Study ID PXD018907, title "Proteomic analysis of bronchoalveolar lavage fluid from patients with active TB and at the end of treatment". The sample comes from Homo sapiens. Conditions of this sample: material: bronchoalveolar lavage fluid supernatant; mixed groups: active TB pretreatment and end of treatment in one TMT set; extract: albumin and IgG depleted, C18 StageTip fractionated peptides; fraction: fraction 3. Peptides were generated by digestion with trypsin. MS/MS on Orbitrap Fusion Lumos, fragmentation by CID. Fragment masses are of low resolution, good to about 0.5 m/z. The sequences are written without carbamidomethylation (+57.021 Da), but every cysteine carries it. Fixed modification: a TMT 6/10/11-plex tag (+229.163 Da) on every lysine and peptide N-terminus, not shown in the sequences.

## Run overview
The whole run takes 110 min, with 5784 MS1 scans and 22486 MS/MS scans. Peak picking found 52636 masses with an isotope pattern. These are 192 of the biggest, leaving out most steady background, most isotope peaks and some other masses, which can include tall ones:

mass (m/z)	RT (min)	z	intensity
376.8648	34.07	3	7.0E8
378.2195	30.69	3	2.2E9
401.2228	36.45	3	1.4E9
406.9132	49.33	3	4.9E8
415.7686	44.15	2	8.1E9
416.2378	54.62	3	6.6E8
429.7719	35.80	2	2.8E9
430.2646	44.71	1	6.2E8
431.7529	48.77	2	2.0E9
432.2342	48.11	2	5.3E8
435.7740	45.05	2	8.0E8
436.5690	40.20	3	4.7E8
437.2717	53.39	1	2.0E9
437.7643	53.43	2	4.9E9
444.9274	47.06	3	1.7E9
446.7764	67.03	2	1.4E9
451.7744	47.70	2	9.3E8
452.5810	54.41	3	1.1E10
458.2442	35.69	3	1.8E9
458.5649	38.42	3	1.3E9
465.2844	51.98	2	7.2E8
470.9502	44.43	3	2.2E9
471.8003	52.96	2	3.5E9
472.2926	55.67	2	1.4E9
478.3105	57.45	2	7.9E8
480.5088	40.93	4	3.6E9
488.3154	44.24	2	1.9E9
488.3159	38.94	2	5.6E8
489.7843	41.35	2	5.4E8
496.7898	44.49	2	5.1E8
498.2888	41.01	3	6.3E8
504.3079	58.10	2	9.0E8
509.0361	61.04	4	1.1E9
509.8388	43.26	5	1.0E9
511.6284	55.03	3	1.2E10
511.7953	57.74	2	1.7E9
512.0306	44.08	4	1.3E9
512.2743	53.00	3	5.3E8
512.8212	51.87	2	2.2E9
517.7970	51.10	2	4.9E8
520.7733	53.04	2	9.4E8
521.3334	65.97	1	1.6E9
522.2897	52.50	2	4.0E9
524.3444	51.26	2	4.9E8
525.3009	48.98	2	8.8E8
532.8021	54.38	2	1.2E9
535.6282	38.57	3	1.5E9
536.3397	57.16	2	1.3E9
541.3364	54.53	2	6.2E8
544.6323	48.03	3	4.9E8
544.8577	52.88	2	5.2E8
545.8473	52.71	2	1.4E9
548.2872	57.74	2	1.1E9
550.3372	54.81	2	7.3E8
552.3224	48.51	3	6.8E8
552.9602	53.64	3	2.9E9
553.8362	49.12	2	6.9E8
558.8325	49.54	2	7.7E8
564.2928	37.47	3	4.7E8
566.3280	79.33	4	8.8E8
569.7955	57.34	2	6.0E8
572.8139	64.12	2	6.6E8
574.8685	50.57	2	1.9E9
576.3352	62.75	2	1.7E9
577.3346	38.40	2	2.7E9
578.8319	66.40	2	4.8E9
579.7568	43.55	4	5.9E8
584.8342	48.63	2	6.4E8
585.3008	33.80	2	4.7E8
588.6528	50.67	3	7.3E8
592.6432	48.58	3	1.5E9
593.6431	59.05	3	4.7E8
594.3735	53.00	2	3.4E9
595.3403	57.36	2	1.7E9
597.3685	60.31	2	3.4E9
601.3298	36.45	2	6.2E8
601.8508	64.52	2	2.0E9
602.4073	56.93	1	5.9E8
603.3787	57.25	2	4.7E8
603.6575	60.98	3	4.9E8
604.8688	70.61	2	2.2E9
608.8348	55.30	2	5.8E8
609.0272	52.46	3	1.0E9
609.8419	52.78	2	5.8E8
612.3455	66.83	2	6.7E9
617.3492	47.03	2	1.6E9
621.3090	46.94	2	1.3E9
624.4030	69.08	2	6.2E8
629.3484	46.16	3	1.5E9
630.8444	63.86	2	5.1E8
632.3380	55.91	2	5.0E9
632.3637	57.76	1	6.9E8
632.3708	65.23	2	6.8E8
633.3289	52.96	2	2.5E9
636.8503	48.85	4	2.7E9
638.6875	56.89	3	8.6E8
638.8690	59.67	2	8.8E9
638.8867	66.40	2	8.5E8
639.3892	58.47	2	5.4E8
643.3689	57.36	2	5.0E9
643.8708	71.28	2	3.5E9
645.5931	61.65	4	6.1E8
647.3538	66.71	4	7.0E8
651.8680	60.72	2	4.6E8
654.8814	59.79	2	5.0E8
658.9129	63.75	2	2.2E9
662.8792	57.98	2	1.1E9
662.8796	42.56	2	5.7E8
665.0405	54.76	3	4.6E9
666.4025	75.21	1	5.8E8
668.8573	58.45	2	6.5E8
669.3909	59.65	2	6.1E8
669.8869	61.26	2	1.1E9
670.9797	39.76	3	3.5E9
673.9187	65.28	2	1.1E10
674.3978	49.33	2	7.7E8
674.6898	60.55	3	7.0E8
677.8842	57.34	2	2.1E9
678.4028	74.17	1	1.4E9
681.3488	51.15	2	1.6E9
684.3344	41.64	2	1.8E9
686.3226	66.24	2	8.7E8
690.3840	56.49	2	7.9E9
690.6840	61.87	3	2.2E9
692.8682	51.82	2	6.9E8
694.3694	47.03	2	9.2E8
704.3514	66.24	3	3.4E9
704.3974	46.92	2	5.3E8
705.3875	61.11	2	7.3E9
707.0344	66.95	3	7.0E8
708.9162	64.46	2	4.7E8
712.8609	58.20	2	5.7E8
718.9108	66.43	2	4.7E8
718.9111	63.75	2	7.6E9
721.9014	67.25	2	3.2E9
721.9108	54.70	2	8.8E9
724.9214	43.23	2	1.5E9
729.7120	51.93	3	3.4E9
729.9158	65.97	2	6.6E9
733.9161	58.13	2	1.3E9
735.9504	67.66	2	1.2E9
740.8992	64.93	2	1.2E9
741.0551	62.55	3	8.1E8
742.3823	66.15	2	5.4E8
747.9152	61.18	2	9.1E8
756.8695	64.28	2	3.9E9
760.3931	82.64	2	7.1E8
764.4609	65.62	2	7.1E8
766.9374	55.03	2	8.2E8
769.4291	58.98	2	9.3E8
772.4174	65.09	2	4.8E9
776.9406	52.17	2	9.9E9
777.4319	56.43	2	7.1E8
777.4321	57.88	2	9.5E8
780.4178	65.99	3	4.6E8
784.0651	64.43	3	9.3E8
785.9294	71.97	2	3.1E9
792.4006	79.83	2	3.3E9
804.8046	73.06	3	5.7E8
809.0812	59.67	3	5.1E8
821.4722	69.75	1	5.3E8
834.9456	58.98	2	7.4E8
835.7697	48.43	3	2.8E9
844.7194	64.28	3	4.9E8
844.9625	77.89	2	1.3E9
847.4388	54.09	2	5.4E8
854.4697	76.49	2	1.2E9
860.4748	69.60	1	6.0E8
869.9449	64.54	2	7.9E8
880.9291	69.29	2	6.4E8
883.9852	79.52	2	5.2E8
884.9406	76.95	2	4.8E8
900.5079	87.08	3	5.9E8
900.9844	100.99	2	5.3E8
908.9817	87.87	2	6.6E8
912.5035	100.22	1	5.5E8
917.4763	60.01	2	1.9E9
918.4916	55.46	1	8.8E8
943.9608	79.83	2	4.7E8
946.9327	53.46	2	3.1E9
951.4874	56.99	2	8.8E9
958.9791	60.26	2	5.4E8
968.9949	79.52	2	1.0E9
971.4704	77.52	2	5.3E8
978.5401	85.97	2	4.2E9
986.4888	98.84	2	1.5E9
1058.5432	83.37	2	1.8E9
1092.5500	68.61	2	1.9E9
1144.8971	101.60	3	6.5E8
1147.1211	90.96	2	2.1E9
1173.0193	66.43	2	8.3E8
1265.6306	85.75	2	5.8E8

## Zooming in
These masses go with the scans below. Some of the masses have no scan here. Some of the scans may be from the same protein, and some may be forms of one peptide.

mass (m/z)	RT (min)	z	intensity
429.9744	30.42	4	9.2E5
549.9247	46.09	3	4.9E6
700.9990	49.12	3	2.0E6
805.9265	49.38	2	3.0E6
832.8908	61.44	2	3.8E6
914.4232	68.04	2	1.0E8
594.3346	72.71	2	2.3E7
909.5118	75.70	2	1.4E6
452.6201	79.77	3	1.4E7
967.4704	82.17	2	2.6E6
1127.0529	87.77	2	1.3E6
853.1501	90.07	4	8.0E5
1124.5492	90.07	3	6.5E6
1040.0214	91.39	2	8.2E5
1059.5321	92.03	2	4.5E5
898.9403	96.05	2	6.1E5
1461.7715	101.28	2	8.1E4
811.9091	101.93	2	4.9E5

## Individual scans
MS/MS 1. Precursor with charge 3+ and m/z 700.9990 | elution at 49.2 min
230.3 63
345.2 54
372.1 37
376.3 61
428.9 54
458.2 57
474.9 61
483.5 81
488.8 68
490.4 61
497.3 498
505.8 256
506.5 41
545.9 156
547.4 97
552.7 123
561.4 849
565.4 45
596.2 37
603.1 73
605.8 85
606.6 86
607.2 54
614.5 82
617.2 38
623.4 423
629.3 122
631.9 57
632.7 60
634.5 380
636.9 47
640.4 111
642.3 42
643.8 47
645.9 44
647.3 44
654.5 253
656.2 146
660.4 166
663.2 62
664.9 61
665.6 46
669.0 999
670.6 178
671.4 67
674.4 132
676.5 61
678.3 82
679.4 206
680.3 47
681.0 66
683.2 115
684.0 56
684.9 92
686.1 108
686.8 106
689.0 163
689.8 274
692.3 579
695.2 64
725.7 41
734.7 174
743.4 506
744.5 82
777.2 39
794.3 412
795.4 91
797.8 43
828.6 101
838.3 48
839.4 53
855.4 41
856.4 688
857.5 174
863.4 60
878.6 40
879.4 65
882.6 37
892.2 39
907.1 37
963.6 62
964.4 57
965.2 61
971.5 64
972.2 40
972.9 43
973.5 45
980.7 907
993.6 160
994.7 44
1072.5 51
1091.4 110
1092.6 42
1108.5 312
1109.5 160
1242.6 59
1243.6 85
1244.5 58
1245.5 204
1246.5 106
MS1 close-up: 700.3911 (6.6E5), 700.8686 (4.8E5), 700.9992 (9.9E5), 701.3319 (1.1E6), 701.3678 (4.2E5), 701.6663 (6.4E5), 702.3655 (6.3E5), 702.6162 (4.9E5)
Identified fragments: 345.2 (b1) | 376.3 (y3) | 458.2 (b2) | 490.4 (y4) | 497.3 (b7(2+) or b3-H2O) | 545.9 (y9-H2O(2+)) | 561.4 (b8(2+)) | 617.2 (y6-NH3) | 623.4 (y10(2+)) | 629.3 (b4) | 654.5 (b9(2+)) | 734.7 (b10(2+)) | 743.4 (b5) | 744.5 (b5 isotope) | 794.3 (y7) | 795.4 (y7 isotope) | 856.4 (b6) | 857.5 (b6 isotope) | 863.4 (b13(2+)) | 907.1 (b14(2+)) | 993.6 (b7) | 994.7 (b7 isotope) | 1108.5 (y9) | 1109.5 (y9 isotope) | 1245.5 (y10) | 1246.5 (y10 isotope)
Proposed sequence: DLGNNIHQWCGSNSNR
Confidence in the match: confident
Protein: Gelsolin (GSN, P06396)

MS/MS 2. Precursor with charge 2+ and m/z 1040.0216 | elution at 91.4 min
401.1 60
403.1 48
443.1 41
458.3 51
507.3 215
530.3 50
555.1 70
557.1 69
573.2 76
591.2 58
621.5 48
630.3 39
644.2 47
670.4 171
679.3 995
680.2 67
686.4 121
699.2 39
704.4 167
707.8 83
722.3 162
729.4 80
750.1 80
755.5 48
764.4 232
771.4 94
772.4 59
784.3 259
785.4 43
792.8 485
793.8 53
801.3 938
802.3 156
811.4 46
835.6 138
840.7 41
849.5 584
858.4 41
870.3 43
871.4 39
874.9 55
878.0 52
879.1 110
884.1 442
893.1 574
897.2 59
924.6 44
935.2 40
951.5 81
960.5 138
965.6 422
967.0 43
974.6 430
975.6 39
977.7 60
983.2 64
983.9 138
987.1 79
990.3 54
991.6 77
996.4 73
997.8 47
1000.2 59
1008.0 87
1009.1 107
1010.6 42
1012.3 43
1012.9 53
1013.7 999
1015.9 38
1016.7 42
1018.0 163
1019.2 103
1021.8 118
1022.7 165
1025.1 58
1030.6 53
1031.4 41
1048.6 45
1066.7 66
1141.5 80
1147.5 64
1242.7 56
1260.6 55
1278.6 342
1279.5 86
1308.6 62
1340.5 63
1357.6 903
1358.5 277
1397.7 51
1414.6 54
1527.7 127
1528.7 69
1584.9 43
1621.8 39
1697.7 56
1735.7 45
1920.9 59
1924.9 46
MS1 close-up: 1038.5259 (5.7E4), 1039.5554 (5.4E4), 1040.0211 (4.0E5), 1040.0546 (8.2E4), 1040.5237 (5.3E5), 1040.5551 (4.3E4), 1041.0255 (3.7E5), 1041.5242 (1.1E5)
Identified fragments: 530.3 (b2) | 670.4 (b9-H2O(2+)) | 679.3 (b9(2+)) | 686.4 (b3) | 704.4 (y7-H2O) | 707.8 (b10(2+)) | 722.3 (y7) | 764.4 (b11(2+)) | 784.3 (b4-NH3) | 785.4 (b4-NH3 isotope) | 792.8 (b12(2+)) | 801.3 (b4) | 802.3 (b4 isotope) | 849.5 (b13(2+)) | 884.1 (b14-H2O(2+)) | 893.1 (b14(2+)) | 965.6 (b15-H2O(2+)) | 974.6 (b15(2+)) | 996.4 (b6-NH3) | 1048.6 (y10-H2O) | 1141.5 (b7) | 1242.7 (b8) | 1260.6 (y12-H2O) | 1278.6 (y12) | 1279.5 (y12 isotope) | 1340.5 (b9-NH3) | 1357.6 (b9) | 1358.5 (b9 isotope) | 1414.6 (b10) | 1527.7 (b11) | 1528.7 (b11 isotope) | 1584.9 (b12) | 1697.7 (b13)
Proposed sequence: NWRDPDQTDGLGLSYL
Confidence in the match: confident
Protein: Gelsolin (GSN, P06396)

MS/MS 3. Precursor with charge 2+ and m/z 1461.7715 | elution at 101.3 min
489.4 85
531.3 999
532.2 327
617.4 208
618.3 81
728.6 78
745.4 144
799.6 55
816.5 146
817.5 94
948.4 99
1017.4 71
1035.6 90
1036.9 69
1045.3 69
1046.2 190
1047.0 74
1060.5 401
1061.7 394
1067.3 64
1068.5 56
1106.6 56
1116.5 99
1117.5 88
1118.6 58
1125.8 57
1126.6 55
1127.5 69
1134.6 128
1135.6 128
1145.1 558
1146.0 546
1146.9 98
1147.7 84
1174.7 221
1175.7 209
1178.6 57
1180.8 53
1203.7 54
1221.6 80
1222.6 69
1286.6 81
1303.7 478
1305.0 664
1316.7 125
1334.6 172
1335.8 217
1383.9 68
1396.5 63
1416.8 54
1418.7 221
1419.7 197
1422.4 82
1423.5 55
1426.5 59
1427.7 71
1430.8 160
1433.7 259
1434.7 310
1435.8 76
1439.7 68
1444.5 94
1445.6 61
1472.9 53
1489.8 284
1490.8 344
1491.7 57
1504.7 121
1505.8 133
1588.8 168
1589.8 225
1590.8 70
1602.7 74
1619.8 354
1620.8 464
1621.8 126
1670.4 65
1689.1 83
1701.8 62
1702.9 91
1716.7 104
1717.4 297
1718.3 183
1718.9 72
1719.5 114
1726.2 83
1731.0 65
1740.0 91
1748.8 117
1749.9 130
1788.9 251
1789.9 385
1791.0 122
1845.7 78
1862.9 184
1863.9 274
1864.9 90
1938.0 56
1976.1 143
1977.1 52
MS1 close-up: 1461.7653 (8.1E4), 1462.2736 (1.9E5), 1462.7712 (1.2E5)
Identified fragments: 489.4 (y2) | 531.3 (b3) | 532.2 (b3 isotope) | 617.4 (y4) | 618.3 (y4 isotope) | 745.4 (y5 or y12(2+)) | 816.5 (y6) | 948.4 (b8) | 1017.4 (b9-H2O) | 1060.5 (y8) | 1106.6 (a10) | 1116.5 (b10-H2O) | 1134.6 (b10) | 1174.7 (y9) | 1221.6 (b11) | 1222.6 (b11 isotope) | 1286.6 (y10-NH3) | 1303.7 (y10) | 1316.7 (b12-H2O) | 1334.6 (b12) | 1416.8 (b13-NH3) | 1418.7 (y11) | 1419.7 (y11 isotope) | 1433.7 (b13) | 1489.8 (y12) | 1504.7 (b14) | 1505.8 (b14 isotope) | 1588.8 (y13) | 1602.7 (b15-NH3) | 1619.8 (b15) | 1701.8 (y14) | 1748.8 (b16) | 1749.9 (b16 isotope) | 1788.9 (y15) | 1862.9 (b17)
Proposed sequence: VSN[Deamidated]GAGTMSVSLVADENPFAQGALK
Confidence in the match: probable
Protein: Gelsolin (GSN, P06396)

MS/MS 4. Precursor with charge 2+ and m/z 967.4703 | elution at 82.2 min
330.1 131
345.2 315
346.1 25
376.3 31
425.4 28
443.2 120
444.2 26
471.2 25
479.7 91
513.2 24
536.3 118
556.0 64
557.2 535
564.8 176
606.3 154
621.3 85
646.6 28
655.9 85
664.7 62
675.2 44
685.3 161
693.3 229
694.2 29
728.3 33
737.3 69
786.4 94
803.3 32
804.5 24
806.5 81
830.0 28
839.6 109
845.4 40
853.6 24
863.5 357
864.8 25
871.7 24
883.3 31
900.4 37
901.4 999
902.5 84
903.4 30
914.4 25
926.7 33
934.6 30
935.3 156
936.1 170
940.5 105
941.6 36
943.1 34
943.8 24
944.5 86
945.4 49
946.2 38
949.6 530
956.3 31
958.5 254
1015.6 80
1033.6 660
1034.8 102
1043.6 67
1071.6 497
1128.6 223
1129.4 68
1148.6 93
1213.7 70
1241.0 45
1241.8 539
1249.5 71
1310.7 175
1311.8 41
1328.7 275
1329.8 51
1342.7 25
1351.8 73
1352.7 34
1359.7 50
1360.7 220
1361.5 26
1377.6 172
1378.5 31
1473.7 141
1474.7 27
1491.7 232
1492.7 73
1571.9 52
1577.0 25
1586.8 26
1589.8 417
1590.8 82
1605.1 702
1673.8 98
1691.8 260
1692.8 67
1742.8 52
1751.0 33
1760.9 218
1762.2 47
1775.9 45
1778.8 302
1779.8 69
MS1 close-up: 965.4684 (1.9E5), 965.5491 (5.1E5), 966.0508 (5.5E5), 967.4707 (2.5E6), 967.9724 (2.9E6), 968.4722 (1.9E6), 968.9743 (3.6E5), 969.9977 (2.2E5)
Identified fragments: 330.1 (y3) | 345.2 (b1) | 443.2 (y4) | 444.2 (y4 isotope) | 557.2 (b3) | 606.3 (y5) | 685.3 (b4) | 693.3 (y6) | 694.2 (y6 isotope) | 786.4 (b5) | 806.5 (y7) | 845.4 (y8-H2O) | 863.5 (y8) | 883.3 (b6-H2O) | 901.4 (b6) | 902.5 (b6 isotope) | 940.5 (b7-H2O) | 941.6 (b7-H2O isotope) | 1015.6 (y10-H2O) | 1033.6 (y10) | 1034.8 (y10 isotope) | 1043.6 (a8) | 1071.6 (b8) | 1128.6 (b9) | 1148.6 (y11) | 1213.7 (a10) | 1241.8 (b10) | 1249.5 (y12) | 1310.7 (b11-H2O) | 1311.8 (b11-H2O isotope) | 1328.7 (b11) | 1329.8 (b11 isotope) | 1359.7 (y13-H2O) | 1360.7 (y13-NH3) | 1361.5 (y13-NH3 isotope) | 1377.6 (y13) | 1378.5 (y13 isotope) | 1473.7 (b12-H2O) | 1491.7 (b12) | 1586.8 (b13-H2O) | 1589.8 (y15) | 1590.8 (y15 isotope) | 1673.8 (b14-H2O) | 1691.8 (b14) | 1692.8 (b14 isotope) | 1751.0 (a15) | 1760.9 (b15-H2O) | 1778.8 (b15) | 1779.8 (b15 isotope)
Proposed sequence: DPDQTDGLGLSYLSSH
Confidence in the match: confident
Protein: Gelsolin (GSN, P06396)

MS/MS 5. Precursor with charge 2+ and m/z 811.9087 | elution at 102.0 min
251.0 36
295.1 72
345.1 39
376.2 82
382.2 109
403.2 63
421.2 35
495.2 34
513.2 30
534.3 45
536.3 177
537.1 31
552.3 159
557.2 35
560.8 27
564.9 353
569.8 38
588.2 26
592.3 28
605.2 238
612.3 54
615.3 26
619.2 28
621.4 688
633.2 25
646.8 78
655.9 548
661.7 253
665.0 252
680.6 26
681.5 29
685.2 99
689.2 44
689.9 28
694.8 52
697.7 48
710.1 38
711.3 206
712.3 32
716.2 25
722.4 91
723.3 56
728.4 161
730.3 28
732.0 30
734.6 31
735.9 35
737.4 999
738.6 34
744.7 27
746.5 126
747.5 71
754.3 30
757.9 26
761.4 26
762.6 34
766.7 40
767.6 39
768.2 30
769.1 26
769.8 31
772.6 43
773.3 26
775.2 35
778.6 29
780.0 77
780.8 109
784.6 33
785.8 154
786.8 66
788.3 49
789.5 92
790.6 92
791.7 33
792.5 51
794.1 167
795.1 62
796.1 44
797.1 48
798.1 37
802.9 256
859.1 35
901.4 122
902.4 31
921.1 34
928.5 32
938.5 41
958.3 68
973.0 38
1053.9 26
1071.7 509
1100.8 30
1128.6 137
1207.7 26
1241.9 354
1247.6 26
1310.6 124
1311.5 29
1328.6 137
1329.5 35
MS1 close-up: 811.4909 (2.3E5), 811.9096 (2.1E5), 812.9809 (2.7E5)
Against scan 4, the neutral mass is about 311.12 Da lighter. Shared peaks include that scan's b1, b3, b4, b6, b8, b9, b10 and b11. Shifted by that mass: scan 4's y5 to 295.1 (y2 here), y6 to 382.2 (y3 here), y7 to 495.2 (y4 here), y8 to 552.3 (y5 here), y10 to 722.4 (y7 here).
Identified fragments: 295.1 (y2) | 345.1 (b1) | 382.2 (y3) | 495.2 (y4) | 534.3 (y5-H2O) | 552.3 (y5) | 557.2 (b3) | 685.2 (b4) | 722.4 (y7) | 723.3 (y7 isotope) | 802.9 (precursor-H2O(2+)) | 901.4 (b6) | 902.4 (b6 isotope) | 938.5 (y9) | 958.3 (b7) | 1071.7 (b8) | 1128.6 (b9) | 1241.9 (b10) | 1310.6 (b11-H2O) | 1328.6 (b11) | 1329.5 (b11 isotope)
Proposed sequence: DPDQTDGLGLSYL
Confidence in the match: confident
Protein: Gelsolin (GSN, P06396)

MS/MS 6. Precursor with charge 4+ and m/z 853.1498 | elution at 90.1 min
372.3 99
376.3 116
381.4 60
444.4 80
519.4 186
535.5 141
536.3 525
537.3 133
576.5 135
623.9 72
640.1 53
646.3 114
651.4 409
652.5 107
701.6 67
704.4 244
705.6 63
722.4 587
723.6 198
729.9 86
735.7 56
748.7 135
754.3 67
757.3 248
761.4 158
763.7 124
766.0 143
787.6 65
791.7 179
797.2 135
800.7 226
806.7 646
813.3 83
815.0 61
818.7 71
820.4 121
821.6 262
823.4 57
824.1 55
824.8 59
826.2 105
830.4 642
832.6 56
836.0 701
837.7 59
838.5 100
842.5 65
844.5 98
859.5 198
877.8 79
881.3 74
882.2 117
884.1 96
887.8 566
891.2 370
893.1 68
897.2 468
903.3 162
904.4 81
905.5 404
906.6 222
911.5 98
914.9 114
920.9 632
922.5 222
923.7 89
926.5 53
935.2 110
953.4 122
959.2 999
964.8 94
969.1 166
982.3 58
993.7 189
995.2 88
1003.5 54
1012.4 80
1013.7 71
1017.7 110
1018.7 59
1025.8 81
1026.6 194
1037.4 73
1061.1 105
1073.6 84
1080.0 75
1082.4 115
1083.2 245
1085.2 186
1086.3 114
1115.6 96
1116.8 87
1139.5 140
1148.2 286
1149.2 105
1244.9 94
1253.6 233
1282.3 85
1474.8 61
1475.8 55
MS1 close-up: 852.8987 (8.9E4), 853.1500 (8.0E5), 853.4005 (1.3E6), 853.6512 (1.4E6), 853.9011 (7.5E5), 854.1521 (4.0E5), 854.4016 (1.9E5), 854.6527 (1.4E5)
Identified fragments: 372.3 (b2) | 376.3 (y1) | 519.4 (b3) | 536.3 (y2) | 537.3 (y2 isotope) | 651.4 (y3) | 652.5 (y3 isotope) | 704.4 (b5) | 705.6 (b5 isotope) | 722.4 (y4) | 761.4 (b6) | 820.4 (a7) | 821.6 (b14(2+)) | 830.4 (b7-H2O) | 905.5 (b8) | 906.6 (b8 isotope) | 922.5 (y6) | 923.7 (y6 isotope) | 935.2 (b16(2+)) | 993.7 (y7) | 1073.6 (y17-H2O(2+)) | 1082.4 (y17(2+)) | 1085.2 (b19-H2O(2+)) | 1115.6 (b10) | 1148.2 (y18(2+))
Proposed sequence: AAFGQGSGPIMLDEVQCTGTEASLADCK with a calcium ion in place of two protons (+37.947 Da) (unlocalised)
Confidence in the match: probable
Protein: Galectin-3-binding protein (LGALS3BP, Q08380)

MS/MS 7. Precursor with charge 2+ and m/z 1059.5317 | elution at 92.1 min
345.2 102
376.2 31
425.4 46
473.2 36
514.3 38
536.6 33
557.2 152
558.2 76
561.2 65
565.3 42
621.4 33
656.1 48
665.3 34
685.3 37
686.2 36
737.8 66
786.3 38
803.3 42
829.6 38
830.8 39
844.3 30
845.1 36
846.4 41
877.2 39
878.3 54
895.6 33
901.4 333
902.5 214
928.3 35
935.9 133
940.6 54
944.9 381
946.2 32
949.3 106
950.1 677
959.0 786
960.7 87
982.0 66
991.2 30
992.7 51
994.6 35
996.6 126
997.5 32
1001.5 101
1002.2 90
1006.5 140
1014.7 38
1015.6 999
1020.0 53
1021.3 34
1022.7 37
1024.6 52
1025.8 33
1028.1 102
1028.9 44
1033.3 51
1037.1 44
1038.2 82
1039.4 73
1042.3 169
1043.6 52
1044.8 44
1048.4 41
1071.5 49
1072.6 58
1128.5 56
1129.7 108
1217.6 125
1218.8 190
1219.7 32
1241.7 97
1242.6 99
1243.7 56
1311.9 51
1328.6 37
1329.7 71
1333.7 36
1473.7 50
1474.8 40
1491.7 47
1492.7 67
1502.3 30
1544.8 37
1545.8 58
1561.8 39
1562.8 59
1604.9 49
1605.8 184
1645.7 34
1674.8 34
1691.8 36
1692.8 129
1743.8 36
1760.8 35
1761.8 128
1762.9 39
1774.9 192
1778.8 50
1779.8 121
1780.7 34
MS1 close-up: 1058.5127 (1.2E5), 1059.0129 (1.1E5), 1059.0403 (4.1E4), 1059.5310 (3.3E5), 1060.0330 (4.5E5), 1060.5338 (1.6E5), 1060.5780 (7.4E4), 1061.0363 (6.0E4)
Relative to scan 4, the neutral mass is about 184.12 Da heavier. The peaks in common include that scan's b6, b8, b9, b10, b11, b12, b14 and b15. Shifted by that mass: that scan's y3 to 514.3 (y5 here), y10 to 1217.6 (y12 here), y13 to 1561.8 (y15 here).
Identified fragments: 345.2 (b1) | 514.3 (y5) | 557.2 (b3) | 558.2 (b3 isotope) | 685.3 (b4) | 786.3 (b5) | 901.4 (b6) | 902.5 (b6 isotope) | 1071.5 (b8) | 1128.5 (b9) | 1217.6 (y12) | 1241.7 (b10) | 1328.6 (b11) | 1473.7 (b12-H2O) | 1474.8 (b12-H2O isotope) | 1491.7 (b12) | 1544.8 (y15-NH3) | 1561.8 (y15) | 1604.9 (b13) | 1674.8 (b14-NH3) | 1691.8 (b14) | 1760.8 (b15-H2O) | 1761.8 (b15-NH3) | 1762.9 (b15-NH3 isotope) | 1778.8 (b15)
Proposed sequence: DPDQTDGLGLSYLSSHIA
Confidence in the match: confident
Protein: Gelsolin (GSN, P06396)

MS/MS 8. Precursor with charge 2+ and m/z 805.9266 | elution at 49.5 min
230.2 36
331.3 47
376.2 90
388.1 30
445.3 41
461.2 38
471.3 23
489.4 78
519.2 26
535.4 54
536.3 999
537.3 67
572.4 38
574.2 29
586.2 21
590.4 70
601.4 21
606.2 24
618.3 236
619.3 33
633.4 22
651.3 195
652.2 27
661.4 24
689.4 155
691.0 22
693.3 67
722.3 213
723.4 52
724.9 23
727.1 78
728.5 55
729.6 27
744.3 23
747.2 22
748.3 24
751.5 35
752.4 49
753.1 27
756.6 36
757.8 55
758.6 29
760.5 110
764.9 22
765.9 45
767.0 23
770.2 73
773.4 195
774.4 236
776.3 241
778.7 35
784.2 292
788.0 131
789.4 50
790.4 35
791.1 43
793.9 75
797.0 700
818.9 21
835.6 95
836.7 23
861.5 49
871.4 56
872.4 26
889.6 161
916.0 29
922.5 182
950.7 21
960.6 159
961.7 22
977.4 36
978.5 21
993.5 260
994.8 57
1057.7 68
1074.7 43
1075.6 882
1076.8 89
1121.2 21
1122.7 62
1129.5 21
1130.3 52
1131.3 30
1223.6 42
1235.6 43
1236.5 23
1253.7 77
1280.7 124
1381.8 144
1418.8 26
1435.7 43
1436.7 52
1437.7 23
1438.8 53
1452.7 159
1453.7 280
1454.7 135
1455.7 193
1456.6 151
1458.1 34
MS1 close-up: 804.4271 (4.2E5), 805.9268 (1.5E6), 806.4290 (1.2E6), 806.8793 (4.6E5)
Compared with scan 6, the neutral mass is about 1798.73 Da lighter. The peaks in common include that scan's y1, y2, y3, y4, y6 and y7.
Identified fragments: 331.3 (b1) | 376.2 (y1) | 388.1 (b2) | 461.2 (a3) | 471.3 (b3-H2O) | 519.2 (y2-NH3) | 536.3 (y2) | 537.3 (y2 isotope) | 590.4 (a4) | 618.3 (b4) | 619.3 (b4 isotope) | 633.4 (y3-H2O) | 651.3 (y3) | 652.2 (y3 isotope) | 689.4 (b5) | 722.3 (y4) | 723.4 (y4 isotope) | 776.3 (b6) | 797.0 (precursor-H2O(2+)) | 835.6 (y5) | 836.7 (y5 isotope) | 871.4 (b7-H2O) | 872.4 (b7-H2O isotope) | 889.6 (b7) | 922.5 (y6) | 960.6 (b8) | 961.7 (b8 isotope) | 993.5 (y7) | 1057.7 (b9-H2O) | 1075.6 (b9) | 1076.8 (b9 isotope) | 1122.7 (y8) | 1223.6 (y9) | 1235.6 (b10) | 1236.5 (b10 isotope) | 1280.7 (y10)
Proposed sequence: TGTEASLADCK
Confidence in the match: confident
Protein: Galectin-3-binding protein (LGALS3BP, Q08380)

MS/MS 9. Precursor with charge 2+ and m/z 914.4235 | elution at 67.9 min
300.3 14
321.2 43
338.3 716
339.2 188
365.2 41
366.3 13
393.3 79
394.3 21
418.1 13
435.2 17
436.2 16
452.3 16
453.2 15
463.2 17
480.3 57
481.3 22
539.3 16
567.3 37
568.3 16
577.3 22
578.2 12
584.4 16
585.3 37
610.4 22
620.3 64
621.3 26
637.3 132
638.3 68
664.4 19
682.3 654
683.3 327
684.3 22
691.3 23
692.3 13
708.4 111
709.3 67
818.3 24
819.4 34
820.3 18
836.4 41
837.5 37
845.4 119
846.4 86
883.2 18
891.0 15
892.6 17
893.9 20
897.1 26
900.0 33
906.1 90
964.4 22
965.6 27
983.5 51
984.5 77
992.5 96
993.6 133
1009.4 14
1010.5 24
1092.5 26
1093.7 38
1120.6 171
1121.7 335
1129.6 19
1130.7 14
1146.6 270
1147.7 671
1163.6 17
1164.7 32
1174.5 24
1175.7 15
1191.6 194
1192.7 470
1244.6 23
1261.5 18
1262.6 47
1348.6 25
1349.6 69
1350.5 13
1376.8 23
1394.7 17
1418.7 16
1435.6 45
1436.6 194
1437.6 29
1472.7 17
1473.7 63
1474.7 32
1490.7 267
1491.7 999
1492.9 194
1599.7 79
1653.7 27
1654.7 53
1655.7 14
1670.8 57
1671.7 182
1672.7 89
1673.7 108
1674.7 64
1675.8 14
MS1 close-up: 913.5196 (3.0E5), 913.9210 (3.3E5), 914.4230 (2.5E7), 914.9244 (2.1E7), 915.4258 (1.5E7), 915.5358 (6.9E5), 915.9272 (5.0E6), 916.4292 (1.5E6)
Identified fragments: 321.2 (y2-NH3) | 338.3 (y2) | 365.2 (a1) | 393.3 (b1) | 394.3 (b1 isotope) | 480.3 (b2) | 481.3 (b2 isotope) | 539.3 (a3) | 567.3 (b3) | 568.3 (b3 isotope) | 620.3 (y5-NH3) | 621.3 (y5-NH3 isotope) | 637.3 (y5) | 638.3 (y5 isotope) | 664.4 (b4-H2O) | 682.3 (b4) | 683.3 (b4 isotope) | 691.3 (y6-NH3) | 692.3 (y6-NH3 isotope) | 708.4 (y6) | 709.3 (y6 isotope) | 819.4 (y7-NH3) | 820.3 (y7-NH3 isotope) | 836.4 (y7) | 845.4 (b5) | 983.5 (y8) | 992.5 (b6) | 1120.6 (b7) | 1146.6 (y9) | 1174.5 (b8-NH3) | 1175.7 (b8-NH3 isotope) | 1191.6 (b8) | 1244.6 (y10-NH3) | 1348.6 (y11) | 1435.6 (y12) | 1472.7 (b11-H2O) | 1473.7 (b11-NH3) | 1474.7 (b11-NH3 isotope) | 1490.7 (b11) | 1653.7 (b12)
Proposed sequence: YSSDYFQAPSDYR
Confidence in the match: confident
Protein: Galectin-3-binding protein (LGALS3BP, Q08380)

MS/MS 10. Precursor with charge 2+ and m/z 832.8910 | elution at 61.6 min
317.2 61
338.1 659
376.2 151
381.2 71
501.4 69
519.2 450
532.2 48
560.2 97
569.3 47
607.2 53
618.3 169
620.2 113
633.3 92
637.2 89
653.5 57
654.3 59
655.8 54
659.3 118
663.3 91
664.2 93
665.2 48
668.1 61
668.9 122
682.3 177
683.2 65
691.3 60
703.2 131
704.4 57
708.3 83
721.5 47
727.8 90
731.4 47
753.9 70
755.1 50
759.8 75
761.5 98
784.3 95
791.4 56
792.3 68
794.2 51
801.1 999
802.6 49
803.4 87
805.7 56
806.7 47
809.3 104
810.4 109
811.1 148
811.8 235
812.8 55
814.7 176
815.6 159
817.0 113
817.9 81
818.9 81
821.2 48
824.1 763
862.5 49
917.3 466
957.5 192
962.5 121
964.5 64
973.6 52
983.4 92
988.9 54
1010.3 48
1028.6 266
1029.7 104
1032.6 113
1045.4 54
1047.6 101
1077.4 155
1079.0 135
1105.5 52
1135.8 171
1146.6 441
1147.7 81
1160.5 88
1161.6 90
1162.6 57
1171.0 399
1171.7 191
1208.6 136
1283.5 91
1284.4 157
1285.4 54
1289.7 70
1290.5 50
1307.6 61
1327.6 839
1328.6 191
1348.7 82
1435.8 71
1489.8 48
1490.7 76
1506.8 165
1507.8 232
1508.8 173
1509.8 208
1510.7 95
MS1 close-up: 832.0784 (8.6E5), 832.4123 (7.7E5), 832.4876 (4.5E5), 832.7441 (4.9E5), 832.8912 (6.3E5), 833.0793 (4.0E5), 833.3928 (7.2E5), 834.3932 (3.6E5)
Against scan 9, the neutral mass is about 163.07 Da lighter. Recurring here: scan 9's y2, y5, y6, y8, y9 and y11. Shifted by that mass: that scan's b2 to 317.2 (b1 here), b4 to 519.2 (b3 here), b5 to 682.3 (b4 here), b7 to 957.5 (b6 here), b8 to 1028.6 (b7 here).
Identified fragments: 317.2 (b1) | 338.1 (y2) | 376.2 (a2) | 501.4 (b3-H2O) | 519.2 (b3) | 620.2 (y5-NH3) | 637.2 (y5) | 654.3 (a4) | 664.2 (b4-H2O) | 665.2 (b4-H2O isotope) | 682.3 (b4) | 683.2 (b4 isotope) | 691.3 (y6-NH3) | 708.3 (y6) | 824.1 (precursor-H2O(2+)) | 957.5 (b6) | 983.4 (y8) | 1028.6 (b7) | 1029.7 (b7 isotope) | 1146.6 (y9) | 1147.7 (y9 isotope) | 1327.6 (b10) | 1328.6 (b10 isotope) | 1348.7 (y11) | 1490.7 (b11)
Proposed sequence: SSDYFQAPSDYR
Confidence in the match: confident
Protein: Galectin-3-binding protein (LGALS3BP, Q08380)

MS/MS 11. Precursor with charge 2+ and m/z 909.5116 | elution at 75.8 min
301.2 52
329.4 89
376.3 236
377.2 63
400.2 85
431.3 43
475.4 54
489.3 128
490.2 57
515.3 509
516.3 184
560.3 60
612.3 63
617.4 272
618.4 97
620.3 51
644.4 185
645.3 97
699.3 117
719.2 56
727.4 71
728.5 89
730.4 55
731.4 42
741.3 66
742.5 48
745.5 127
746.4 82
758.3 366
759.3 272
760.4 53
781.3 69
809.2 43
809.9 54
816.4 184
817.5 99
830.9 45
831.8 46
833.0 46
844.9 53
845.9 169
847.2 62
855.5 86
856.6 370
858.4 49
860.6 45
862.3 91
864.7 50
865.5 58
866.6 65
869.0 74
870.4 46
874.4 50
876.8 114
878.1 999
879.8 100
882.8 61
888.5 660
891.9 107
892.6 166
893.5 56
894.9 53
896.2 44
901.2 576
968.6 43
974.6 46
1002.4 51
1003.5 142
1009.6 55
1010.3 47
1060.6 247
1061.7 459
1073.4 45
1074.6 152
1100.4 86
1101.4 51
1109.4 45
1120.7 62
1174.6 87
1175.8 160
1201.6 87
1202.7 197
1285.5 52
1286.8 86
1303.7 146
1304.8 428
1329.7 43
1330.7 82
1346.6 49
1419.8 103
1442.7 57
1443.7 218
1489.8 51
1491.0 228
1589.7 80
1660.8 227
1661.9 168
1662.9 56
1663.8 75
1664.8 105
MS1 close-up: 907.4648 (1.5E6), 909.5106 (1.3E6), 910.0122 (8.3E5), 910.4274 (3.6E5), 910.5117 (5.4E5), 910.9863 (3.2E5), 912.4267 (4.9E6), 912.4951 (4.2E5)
Relative to scan 3, this peptide measures about 1104.52 Da lighter. Recurring here: that scan's y2, y4, y6, y8, y9, y10 and y12. Shifted by that mass: that scan's b13 to 329.4 (b1 here), b14 to 400.2 (b2 here), b15 to 515.3 (b3 here), b16 to 644.4 (b4 here), b17 to 758.3 (b5 here).
Identified fragments: 301.2 (a1) | 329.4 (b1) | 376.3 (y1) | 377.2 (y1 isotope) | 400.2 (b2) | 489.3 (y2) | 490.2 (y2 isotope) | 515.3 (b3) | 516.3 (b3 isotope) | 560.3 (y3) | 617.4 (y4) | 618.4 (y4 isotope) | 644.4 (b4) | 645.3 (b4 isotope) | 727.4 (y5-H2O) | 728.5 (y5-NH3) | 730.4 (a5) | 741.3 (b5-NH3) | 745.5 (y5) | 758.3 (b5) | 816.4 (y6) | 817.5 (y6 isotope) | 855.5 (b6) | 974.6 (a7) | 1002.4 (b7) | 1060.6 (y8) | 1073.4 (b8) | 1174.6 (y9) | 1201.6 (b9) | 1286.8 (y10-NH3) | 1303.7 (y10) | 1329.7 (b11) | 1442.7 (b12) | 1489.8 (y12)
Proposed sequence: VADENPFAQGALK
Confidence in the match: confident
Protein: Gelsolin (GSN, P06396)

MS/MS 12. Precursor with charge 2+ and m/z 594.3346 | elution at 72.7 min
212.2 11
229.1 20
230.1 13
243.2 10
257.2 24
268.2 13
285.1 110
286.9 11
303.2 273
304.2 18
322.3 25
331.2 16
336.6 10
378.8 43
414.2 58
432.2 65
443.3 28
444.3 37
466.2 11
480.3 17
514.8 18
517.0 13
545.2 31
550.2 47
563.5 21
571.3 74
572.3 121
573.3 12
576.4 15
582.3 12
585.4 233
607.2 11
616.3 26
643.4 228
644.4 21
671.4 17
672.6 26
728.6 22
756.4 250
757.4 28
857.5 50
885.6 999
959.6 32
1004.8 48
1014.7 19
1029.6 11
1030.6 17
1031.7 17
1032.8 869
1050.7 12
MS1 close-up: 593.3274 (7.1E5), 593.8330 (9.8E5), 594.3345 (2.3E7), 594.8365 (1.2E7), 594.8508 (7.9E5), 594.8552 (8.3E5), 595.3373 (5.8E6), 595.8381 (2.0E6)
Identified fragments: 285.1 (y2-H2O) | 303.2 (a1 or y2) | 414.2 (y3-H2O) | 432.2 (y3) | 444.3 (b2) | 545.2 (y4) | 572.3 (b3) | 573.3 (b3 isotope) | 585.4 (precursor-H2O(2+)) | 616.3 (y5) | 643.4 (b4) | 644.4 (b4 isotope) | 728.6 (a5) | 756.4 (b5) | 757.4 (b5 isotope) | 885.6 (b6) | 1032.8 (b7)
Proposed sequence: TLQALEFH
Confidence in the match: confident
Protein: Galectin-3-binding protein (LGALS3BP, Q08380)

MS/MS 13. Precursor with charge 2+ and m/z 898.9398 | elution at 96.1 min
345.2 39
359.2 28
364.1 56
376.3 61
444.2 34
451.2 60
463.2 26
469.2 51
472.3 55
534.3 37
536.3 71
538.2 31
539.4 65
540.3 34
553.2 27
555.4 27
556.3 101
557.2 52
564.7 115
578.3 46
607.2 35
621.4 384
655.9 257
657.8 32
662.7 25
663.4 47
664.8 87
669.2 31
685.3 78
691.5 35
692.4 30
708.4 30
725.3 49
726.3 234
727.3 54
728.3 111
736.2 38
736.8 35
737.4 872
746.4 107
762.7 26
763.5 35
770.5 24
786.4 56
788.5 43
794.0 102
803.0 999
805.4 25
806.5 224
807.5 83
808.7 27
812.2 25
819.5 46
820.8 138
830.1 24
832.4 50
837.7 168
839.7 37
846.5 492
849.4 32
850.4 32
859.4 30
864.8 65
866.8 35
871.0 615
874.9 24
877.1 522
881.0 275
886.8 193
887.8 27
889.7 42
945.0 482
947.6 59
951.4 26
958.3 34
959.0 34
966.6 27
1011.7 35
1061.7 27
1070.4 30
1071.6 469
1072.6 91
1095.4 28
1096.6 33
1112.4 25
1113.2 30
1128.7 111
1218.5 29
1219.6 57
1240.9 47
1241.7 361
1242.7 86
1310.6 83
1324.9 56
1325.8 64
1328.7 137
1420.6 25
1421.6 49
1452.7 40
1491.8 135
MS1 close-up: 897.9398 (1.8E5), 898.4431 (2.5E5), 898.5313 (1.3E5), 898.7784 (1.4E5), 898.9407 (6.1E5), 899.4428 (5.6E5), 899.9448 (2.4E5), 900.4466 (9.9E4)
Compared with scan 4, this peptide measures about 137.06 Da lighter. Shared peaks include scan 4's b1, b4, b5, b8, b9, b10, b11 and b12. Shifted by that mass: scan 4's y5 to 469.2 (y4 here), y6 to 556.3 (y5 here), y8 to 726.3 (y7 here), y15 to 1452.7 (y14 here).
Identified fragments: 345.2 (b1) | 469.2 (y4) | 556.3 (y5) | 685.3 (b4) | 708.4 (y7-H2O) | 726.3 (y7) | 727.3 (y7 isotope) | 786.4 (b5) | 1071.6 (b8) | 1072.6 (b8 isotope) | 1128.7 (b9) | 1241.7 (b10) | 1242.7 (b10 isotope) | 1310.6 (b11-H2O) | 1328.7 (b11) | 1452.7 (y14) | 1491.8 (b12)
Proposed sequence: DPDQTDGLGLSYLSS
Confidence in the match: confident
Protein: Gelsolin (GSN, P06396)

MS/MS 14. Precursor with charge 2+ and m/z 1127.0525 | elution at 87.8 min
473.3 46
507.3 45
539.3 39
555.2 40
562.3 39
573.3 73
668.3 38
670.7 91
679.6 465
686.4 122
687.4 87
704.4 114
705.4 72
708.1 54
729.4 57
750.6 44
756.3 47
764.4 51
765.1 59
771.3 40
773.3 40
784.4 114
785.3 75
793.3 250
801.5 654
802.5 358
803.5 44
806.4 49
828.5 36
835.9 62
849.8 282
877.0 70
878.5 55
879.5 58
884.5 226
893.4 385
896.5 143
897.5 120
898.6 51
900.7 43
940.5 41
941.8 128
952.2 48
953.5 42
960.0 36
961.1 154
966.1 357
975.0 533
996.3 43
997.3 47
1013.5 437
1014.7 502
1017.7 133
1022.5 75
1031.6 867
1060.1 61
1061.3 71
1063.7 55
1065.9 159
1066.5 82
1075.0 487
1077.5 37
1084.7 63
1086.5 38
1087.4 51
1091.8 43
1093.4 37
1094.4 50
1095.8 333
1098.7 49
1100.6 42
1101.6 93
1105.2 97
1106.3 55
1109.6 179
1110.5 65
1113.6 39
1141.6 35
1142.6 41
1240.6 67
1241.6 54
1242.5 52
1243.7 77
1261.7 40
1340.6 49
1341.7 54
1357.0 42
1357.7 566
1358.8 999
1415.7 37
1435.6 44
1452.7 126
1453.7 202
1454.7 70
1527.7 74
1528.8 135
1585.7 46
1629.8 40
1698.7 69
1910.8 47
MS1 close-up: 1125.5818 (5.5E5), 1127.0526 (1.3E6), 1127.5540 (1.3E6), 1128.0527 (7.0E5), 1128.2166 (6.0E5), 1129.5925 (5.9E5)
Compared with scan 2, the neutral mass is about 174.06 Da heavier. Shared peaks include scan 2's b3, b4, b7, b9, b9(2+) and b11. Shifted by that mass: scan 2's y7 to 896.5 (y9 here), y12 to 1452.7 (y14 here).
Identified fragments: 668.3 (b3-H2O) | 679.6 (b9(2+)) | 686.4 (b3) | 784.4 (b4-NH3) | 785.3 (b4-NH3 isotope) | 801.5 (b4) | 802.5 (b4 isotope) | 878.5 (y9-H2O) | 896.5 (y9) | 1013.5 (b6) | 1075.0 (b17(2+)) | 1113.6 (a7) | 1141.6 (b7) | 1240.6 (y12) | 1241.6 (y12 isotope) | 1340.6 (b9-NH3) | 1357.7 (b9) | 1435.6 (y14-NH3) | 1452.7 (y14) | 1527.7 (b11)
Proposed sequence: NWRDPDQTDGLGLSYLSS
Confidence in the match: confident
Protein: Gelsolin (GSN, P06396)

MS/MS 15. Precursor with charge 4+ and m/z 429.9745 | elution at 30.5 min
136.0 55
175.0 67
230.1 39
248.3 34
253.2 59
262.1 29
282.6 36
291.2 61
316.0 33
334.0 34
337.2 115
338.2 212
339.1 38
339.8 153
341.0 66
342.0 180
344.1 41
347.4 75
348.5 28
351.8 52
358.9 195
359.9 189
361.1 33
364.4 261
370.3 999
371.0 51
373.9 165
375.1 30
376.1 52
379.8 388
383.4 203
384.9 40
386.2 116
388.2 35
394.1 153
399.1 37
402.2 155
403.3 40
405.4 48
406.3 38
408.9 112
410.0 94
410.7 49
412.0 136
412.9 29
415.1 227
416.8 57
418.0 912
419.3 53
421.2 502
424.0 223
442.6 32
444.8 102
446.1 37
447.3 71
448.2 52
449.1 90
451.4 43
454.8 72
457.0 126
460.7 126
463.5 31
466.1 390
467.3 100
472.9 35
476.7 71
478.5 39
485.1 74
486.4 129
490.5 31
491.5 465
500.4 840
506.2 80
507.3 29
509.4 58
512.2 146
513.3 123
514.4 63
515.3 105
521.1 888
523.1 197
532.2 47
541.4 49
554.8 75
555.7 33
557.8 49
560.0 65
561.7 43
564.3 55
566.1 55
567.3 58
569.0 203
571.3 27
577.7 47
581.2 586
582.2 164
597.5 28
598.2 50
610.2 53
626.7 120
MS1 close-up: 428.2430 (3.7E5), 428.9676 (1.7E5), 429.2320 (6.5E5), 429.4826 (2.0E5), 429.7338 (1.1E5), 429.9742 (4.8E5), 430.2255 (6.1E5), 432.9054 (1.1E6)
Identified fragments: 136.0 (Y immonium) | 175.0 (y1) | 338.2 (y2) | 379.8 (b7(3+)) | 383.4 (b4(2+)) | 386.2 (b1) | 418.0 (b8(3+)) | 444.8 (y10(3+)) | 457.0 (b5(2+)) | 466.1 (y3) | 467.3 (y3 isotope) | 500.4 (b6(2+)) | 523.1 (b2) | 569.0 (b7(2+)) | 581.2 (y4) | 582.2 (y4 isotope) | 626.7 (b8(2+))
Proposed sequence: RHLEFSHDQYR
Confidence in the match: confident
Protein: N-acetylneuraminate-9-phosphate synthase (NANS, Q9NR45)

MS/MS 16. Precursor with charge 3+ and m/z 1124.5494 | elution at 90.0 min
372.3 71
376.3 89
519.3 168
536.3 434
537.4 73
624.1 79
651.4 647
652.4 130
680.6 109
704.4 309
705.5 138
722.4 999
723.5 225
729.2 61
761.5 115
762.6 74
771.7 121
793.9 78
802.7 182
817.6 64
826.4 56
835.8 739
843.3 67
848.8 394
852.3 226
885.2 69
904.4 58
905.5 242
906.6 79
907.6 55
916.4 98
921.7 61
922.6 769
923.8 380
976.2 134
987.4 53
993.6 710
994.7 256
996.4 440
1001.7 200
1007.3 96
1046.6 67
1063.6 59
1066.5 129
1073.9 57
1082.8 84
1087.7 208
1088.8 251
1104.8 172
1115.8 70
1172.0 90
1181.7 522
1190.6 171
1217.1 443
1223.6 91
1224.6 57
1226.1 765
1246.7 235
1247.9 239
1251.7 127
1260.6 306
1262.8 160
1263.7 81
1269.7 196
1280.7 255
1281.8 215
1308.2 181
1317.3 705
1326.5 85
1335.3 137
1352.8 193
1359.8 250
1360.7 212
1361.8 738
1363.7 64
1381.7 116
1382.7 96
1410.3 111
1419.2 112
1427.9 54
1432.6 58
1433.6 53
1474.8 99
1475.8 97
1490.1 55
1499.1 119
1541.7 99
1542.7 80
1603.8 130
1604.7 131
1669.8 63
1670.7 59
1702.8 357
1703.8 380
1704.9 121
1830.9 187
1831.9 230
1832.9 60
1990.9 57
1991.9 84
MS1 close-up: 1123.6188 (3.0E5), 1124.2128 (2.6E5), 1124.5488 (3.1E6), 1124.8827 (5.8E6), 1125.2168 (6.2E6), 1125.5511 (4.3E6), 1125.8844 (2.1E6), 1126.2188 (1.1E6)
Compared with scan 6, the neutral mass is about 37.94 Da lighter. The peaks in common include scan 6's b8, b10, y1, y2, y3, y4, y6 and y7. Moved by the same mass, divided by the ion's charge: that scan's b14(2+) to 802.7, b16(2+) to 916.4, y17(2+) to 1063.6.
Identified fragments: 372.3 (b2) | 376.3 (y1) | 519.3 (b3) | 536.3 (y2) | 537.4 (y2 isotope) | 651.4 (y3) | 652.4 (y3 isotope) | 680.6 (b12(2+)) | 704.4 (b5) | 705.5 (b5 isotope) | 722.4 (y4) | 723.5 (y4 isotope) | 761.5 (b6) | 762.6 (b6 isotope) | 771.7 (y12(2+)) | 802.7 (b14(2+)) | 817.6 (y5-H2O) | 852.3 (b15(2+)) | 885.2 (y14(2+)) | 905.5 (b8) | 906.6 (b8 isotope) | 916.4 (b16(2+)) | 922.6 (y6) | 923.8 (y6 isotope) | 993.6 (y7) | 994.7 (y7 isotope) | 996.4 (b17(2+)) | 1007.3 (y16(2+)) | 1046.6 (b18(2+)) | 1063.6 (y17(2+)) | 1087.7 (a10) | 1115.8 (b10) | 1223.6 (y9) | 1224.6 (y9 isotope) | 1246.7 (b11) | 1262.8 (y21(2+)) | 1280.7 (y10) | 1281.8 (y10 isotope) | 1359.8 (b12) | 1360.7 (b12 isotope) | 1363.7 (y11-H2O) | 1381.7 (y11) | 1382.7 (y11 isotope) | 1474.8 (b13) | 1475.8 (b13 isotope) | 1499.1 (b27(2+)) | 1541.7 (y12) | 1542.7 (y12 isotope) | 1603.8 (b14) | 1604.7 (b14 isotope) | 1669.8 (y13) | 1670.7 (y13 isotope) | 1702.8 (b15) | 1703.8 (b15 isotope) | 1830.9 (b16) | 1831.9 (b16 isotope) | 1990.9 (b17) | 1991.9 (b17 isotope)
Proposed sequence: AAFGQGSGPIMLDEVQCTGTEASLADCK
Confidence in the match: confident
Protein: Galectin-3-binding protein (LGALS3BP, Q08380)

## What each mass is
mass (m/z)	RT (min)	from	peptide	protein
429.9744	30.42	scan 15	RHLEFSHDQYR	NANS
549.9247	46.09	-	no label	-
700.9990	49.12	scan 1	DLGNNIHQWCGSNSNR	GSN
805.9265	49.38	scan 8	TGTEASLADCK	LGALS3BP
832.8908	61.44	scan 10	SSDYFQAPSDYR	LGALS3BP
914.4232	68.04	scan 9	YSSDYFQAPSDYR	LGALS3BP
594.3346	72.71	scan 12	TLQALEFH	LGALS3BP
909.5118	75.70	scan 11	VADENPFAQGALK	GSN
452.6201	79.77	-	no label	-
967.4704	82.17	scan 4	DPDQTDGLGLSYLSSH	GSN
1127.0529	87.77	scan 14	NWRDPDQTDGLGLSYLSS	GSN
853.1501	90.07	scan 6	AAFGQGSGPIMLDEVQCTGTEASLADCK and a calcium ion in place of two protons (+37.947 Da), position not fixed by the fragments	LGALS3BP
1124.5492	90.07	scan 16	AAFGQGSGPIMLDEVQCTGTEASLADCK	LGALS3BP
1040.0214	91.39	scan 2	NWRDPDQTDGLGLSYL	GSN
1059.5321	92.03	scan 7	DPDQTDGLGLSYLSSHIA	GSN
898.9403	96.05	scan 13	DPDQTDGLGLSYLSS	GSN
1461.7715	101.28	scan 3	VSN[Deamidated]GAGTMSVSLVADENPFAQGALK	GSN
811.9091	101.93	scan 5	DPDQTDGLGLSYL	GSN

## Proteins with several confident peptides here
- Scans 1, 2, 3, 4, 5, 7, 11, 13 and 14: 9 peptides of Gelsolin (GSN, P06396). These scans cover residues 219-234, 303-327 and 395-415 of its 782 residues.
- Scans 6, 8, 9, 10, 12 and 16: 5 peptides of Galectin-3-binding protein (LGALS3BP, Q08380). These scans cover residues 77-104, 377-384 and 442-454 of its 585 residues.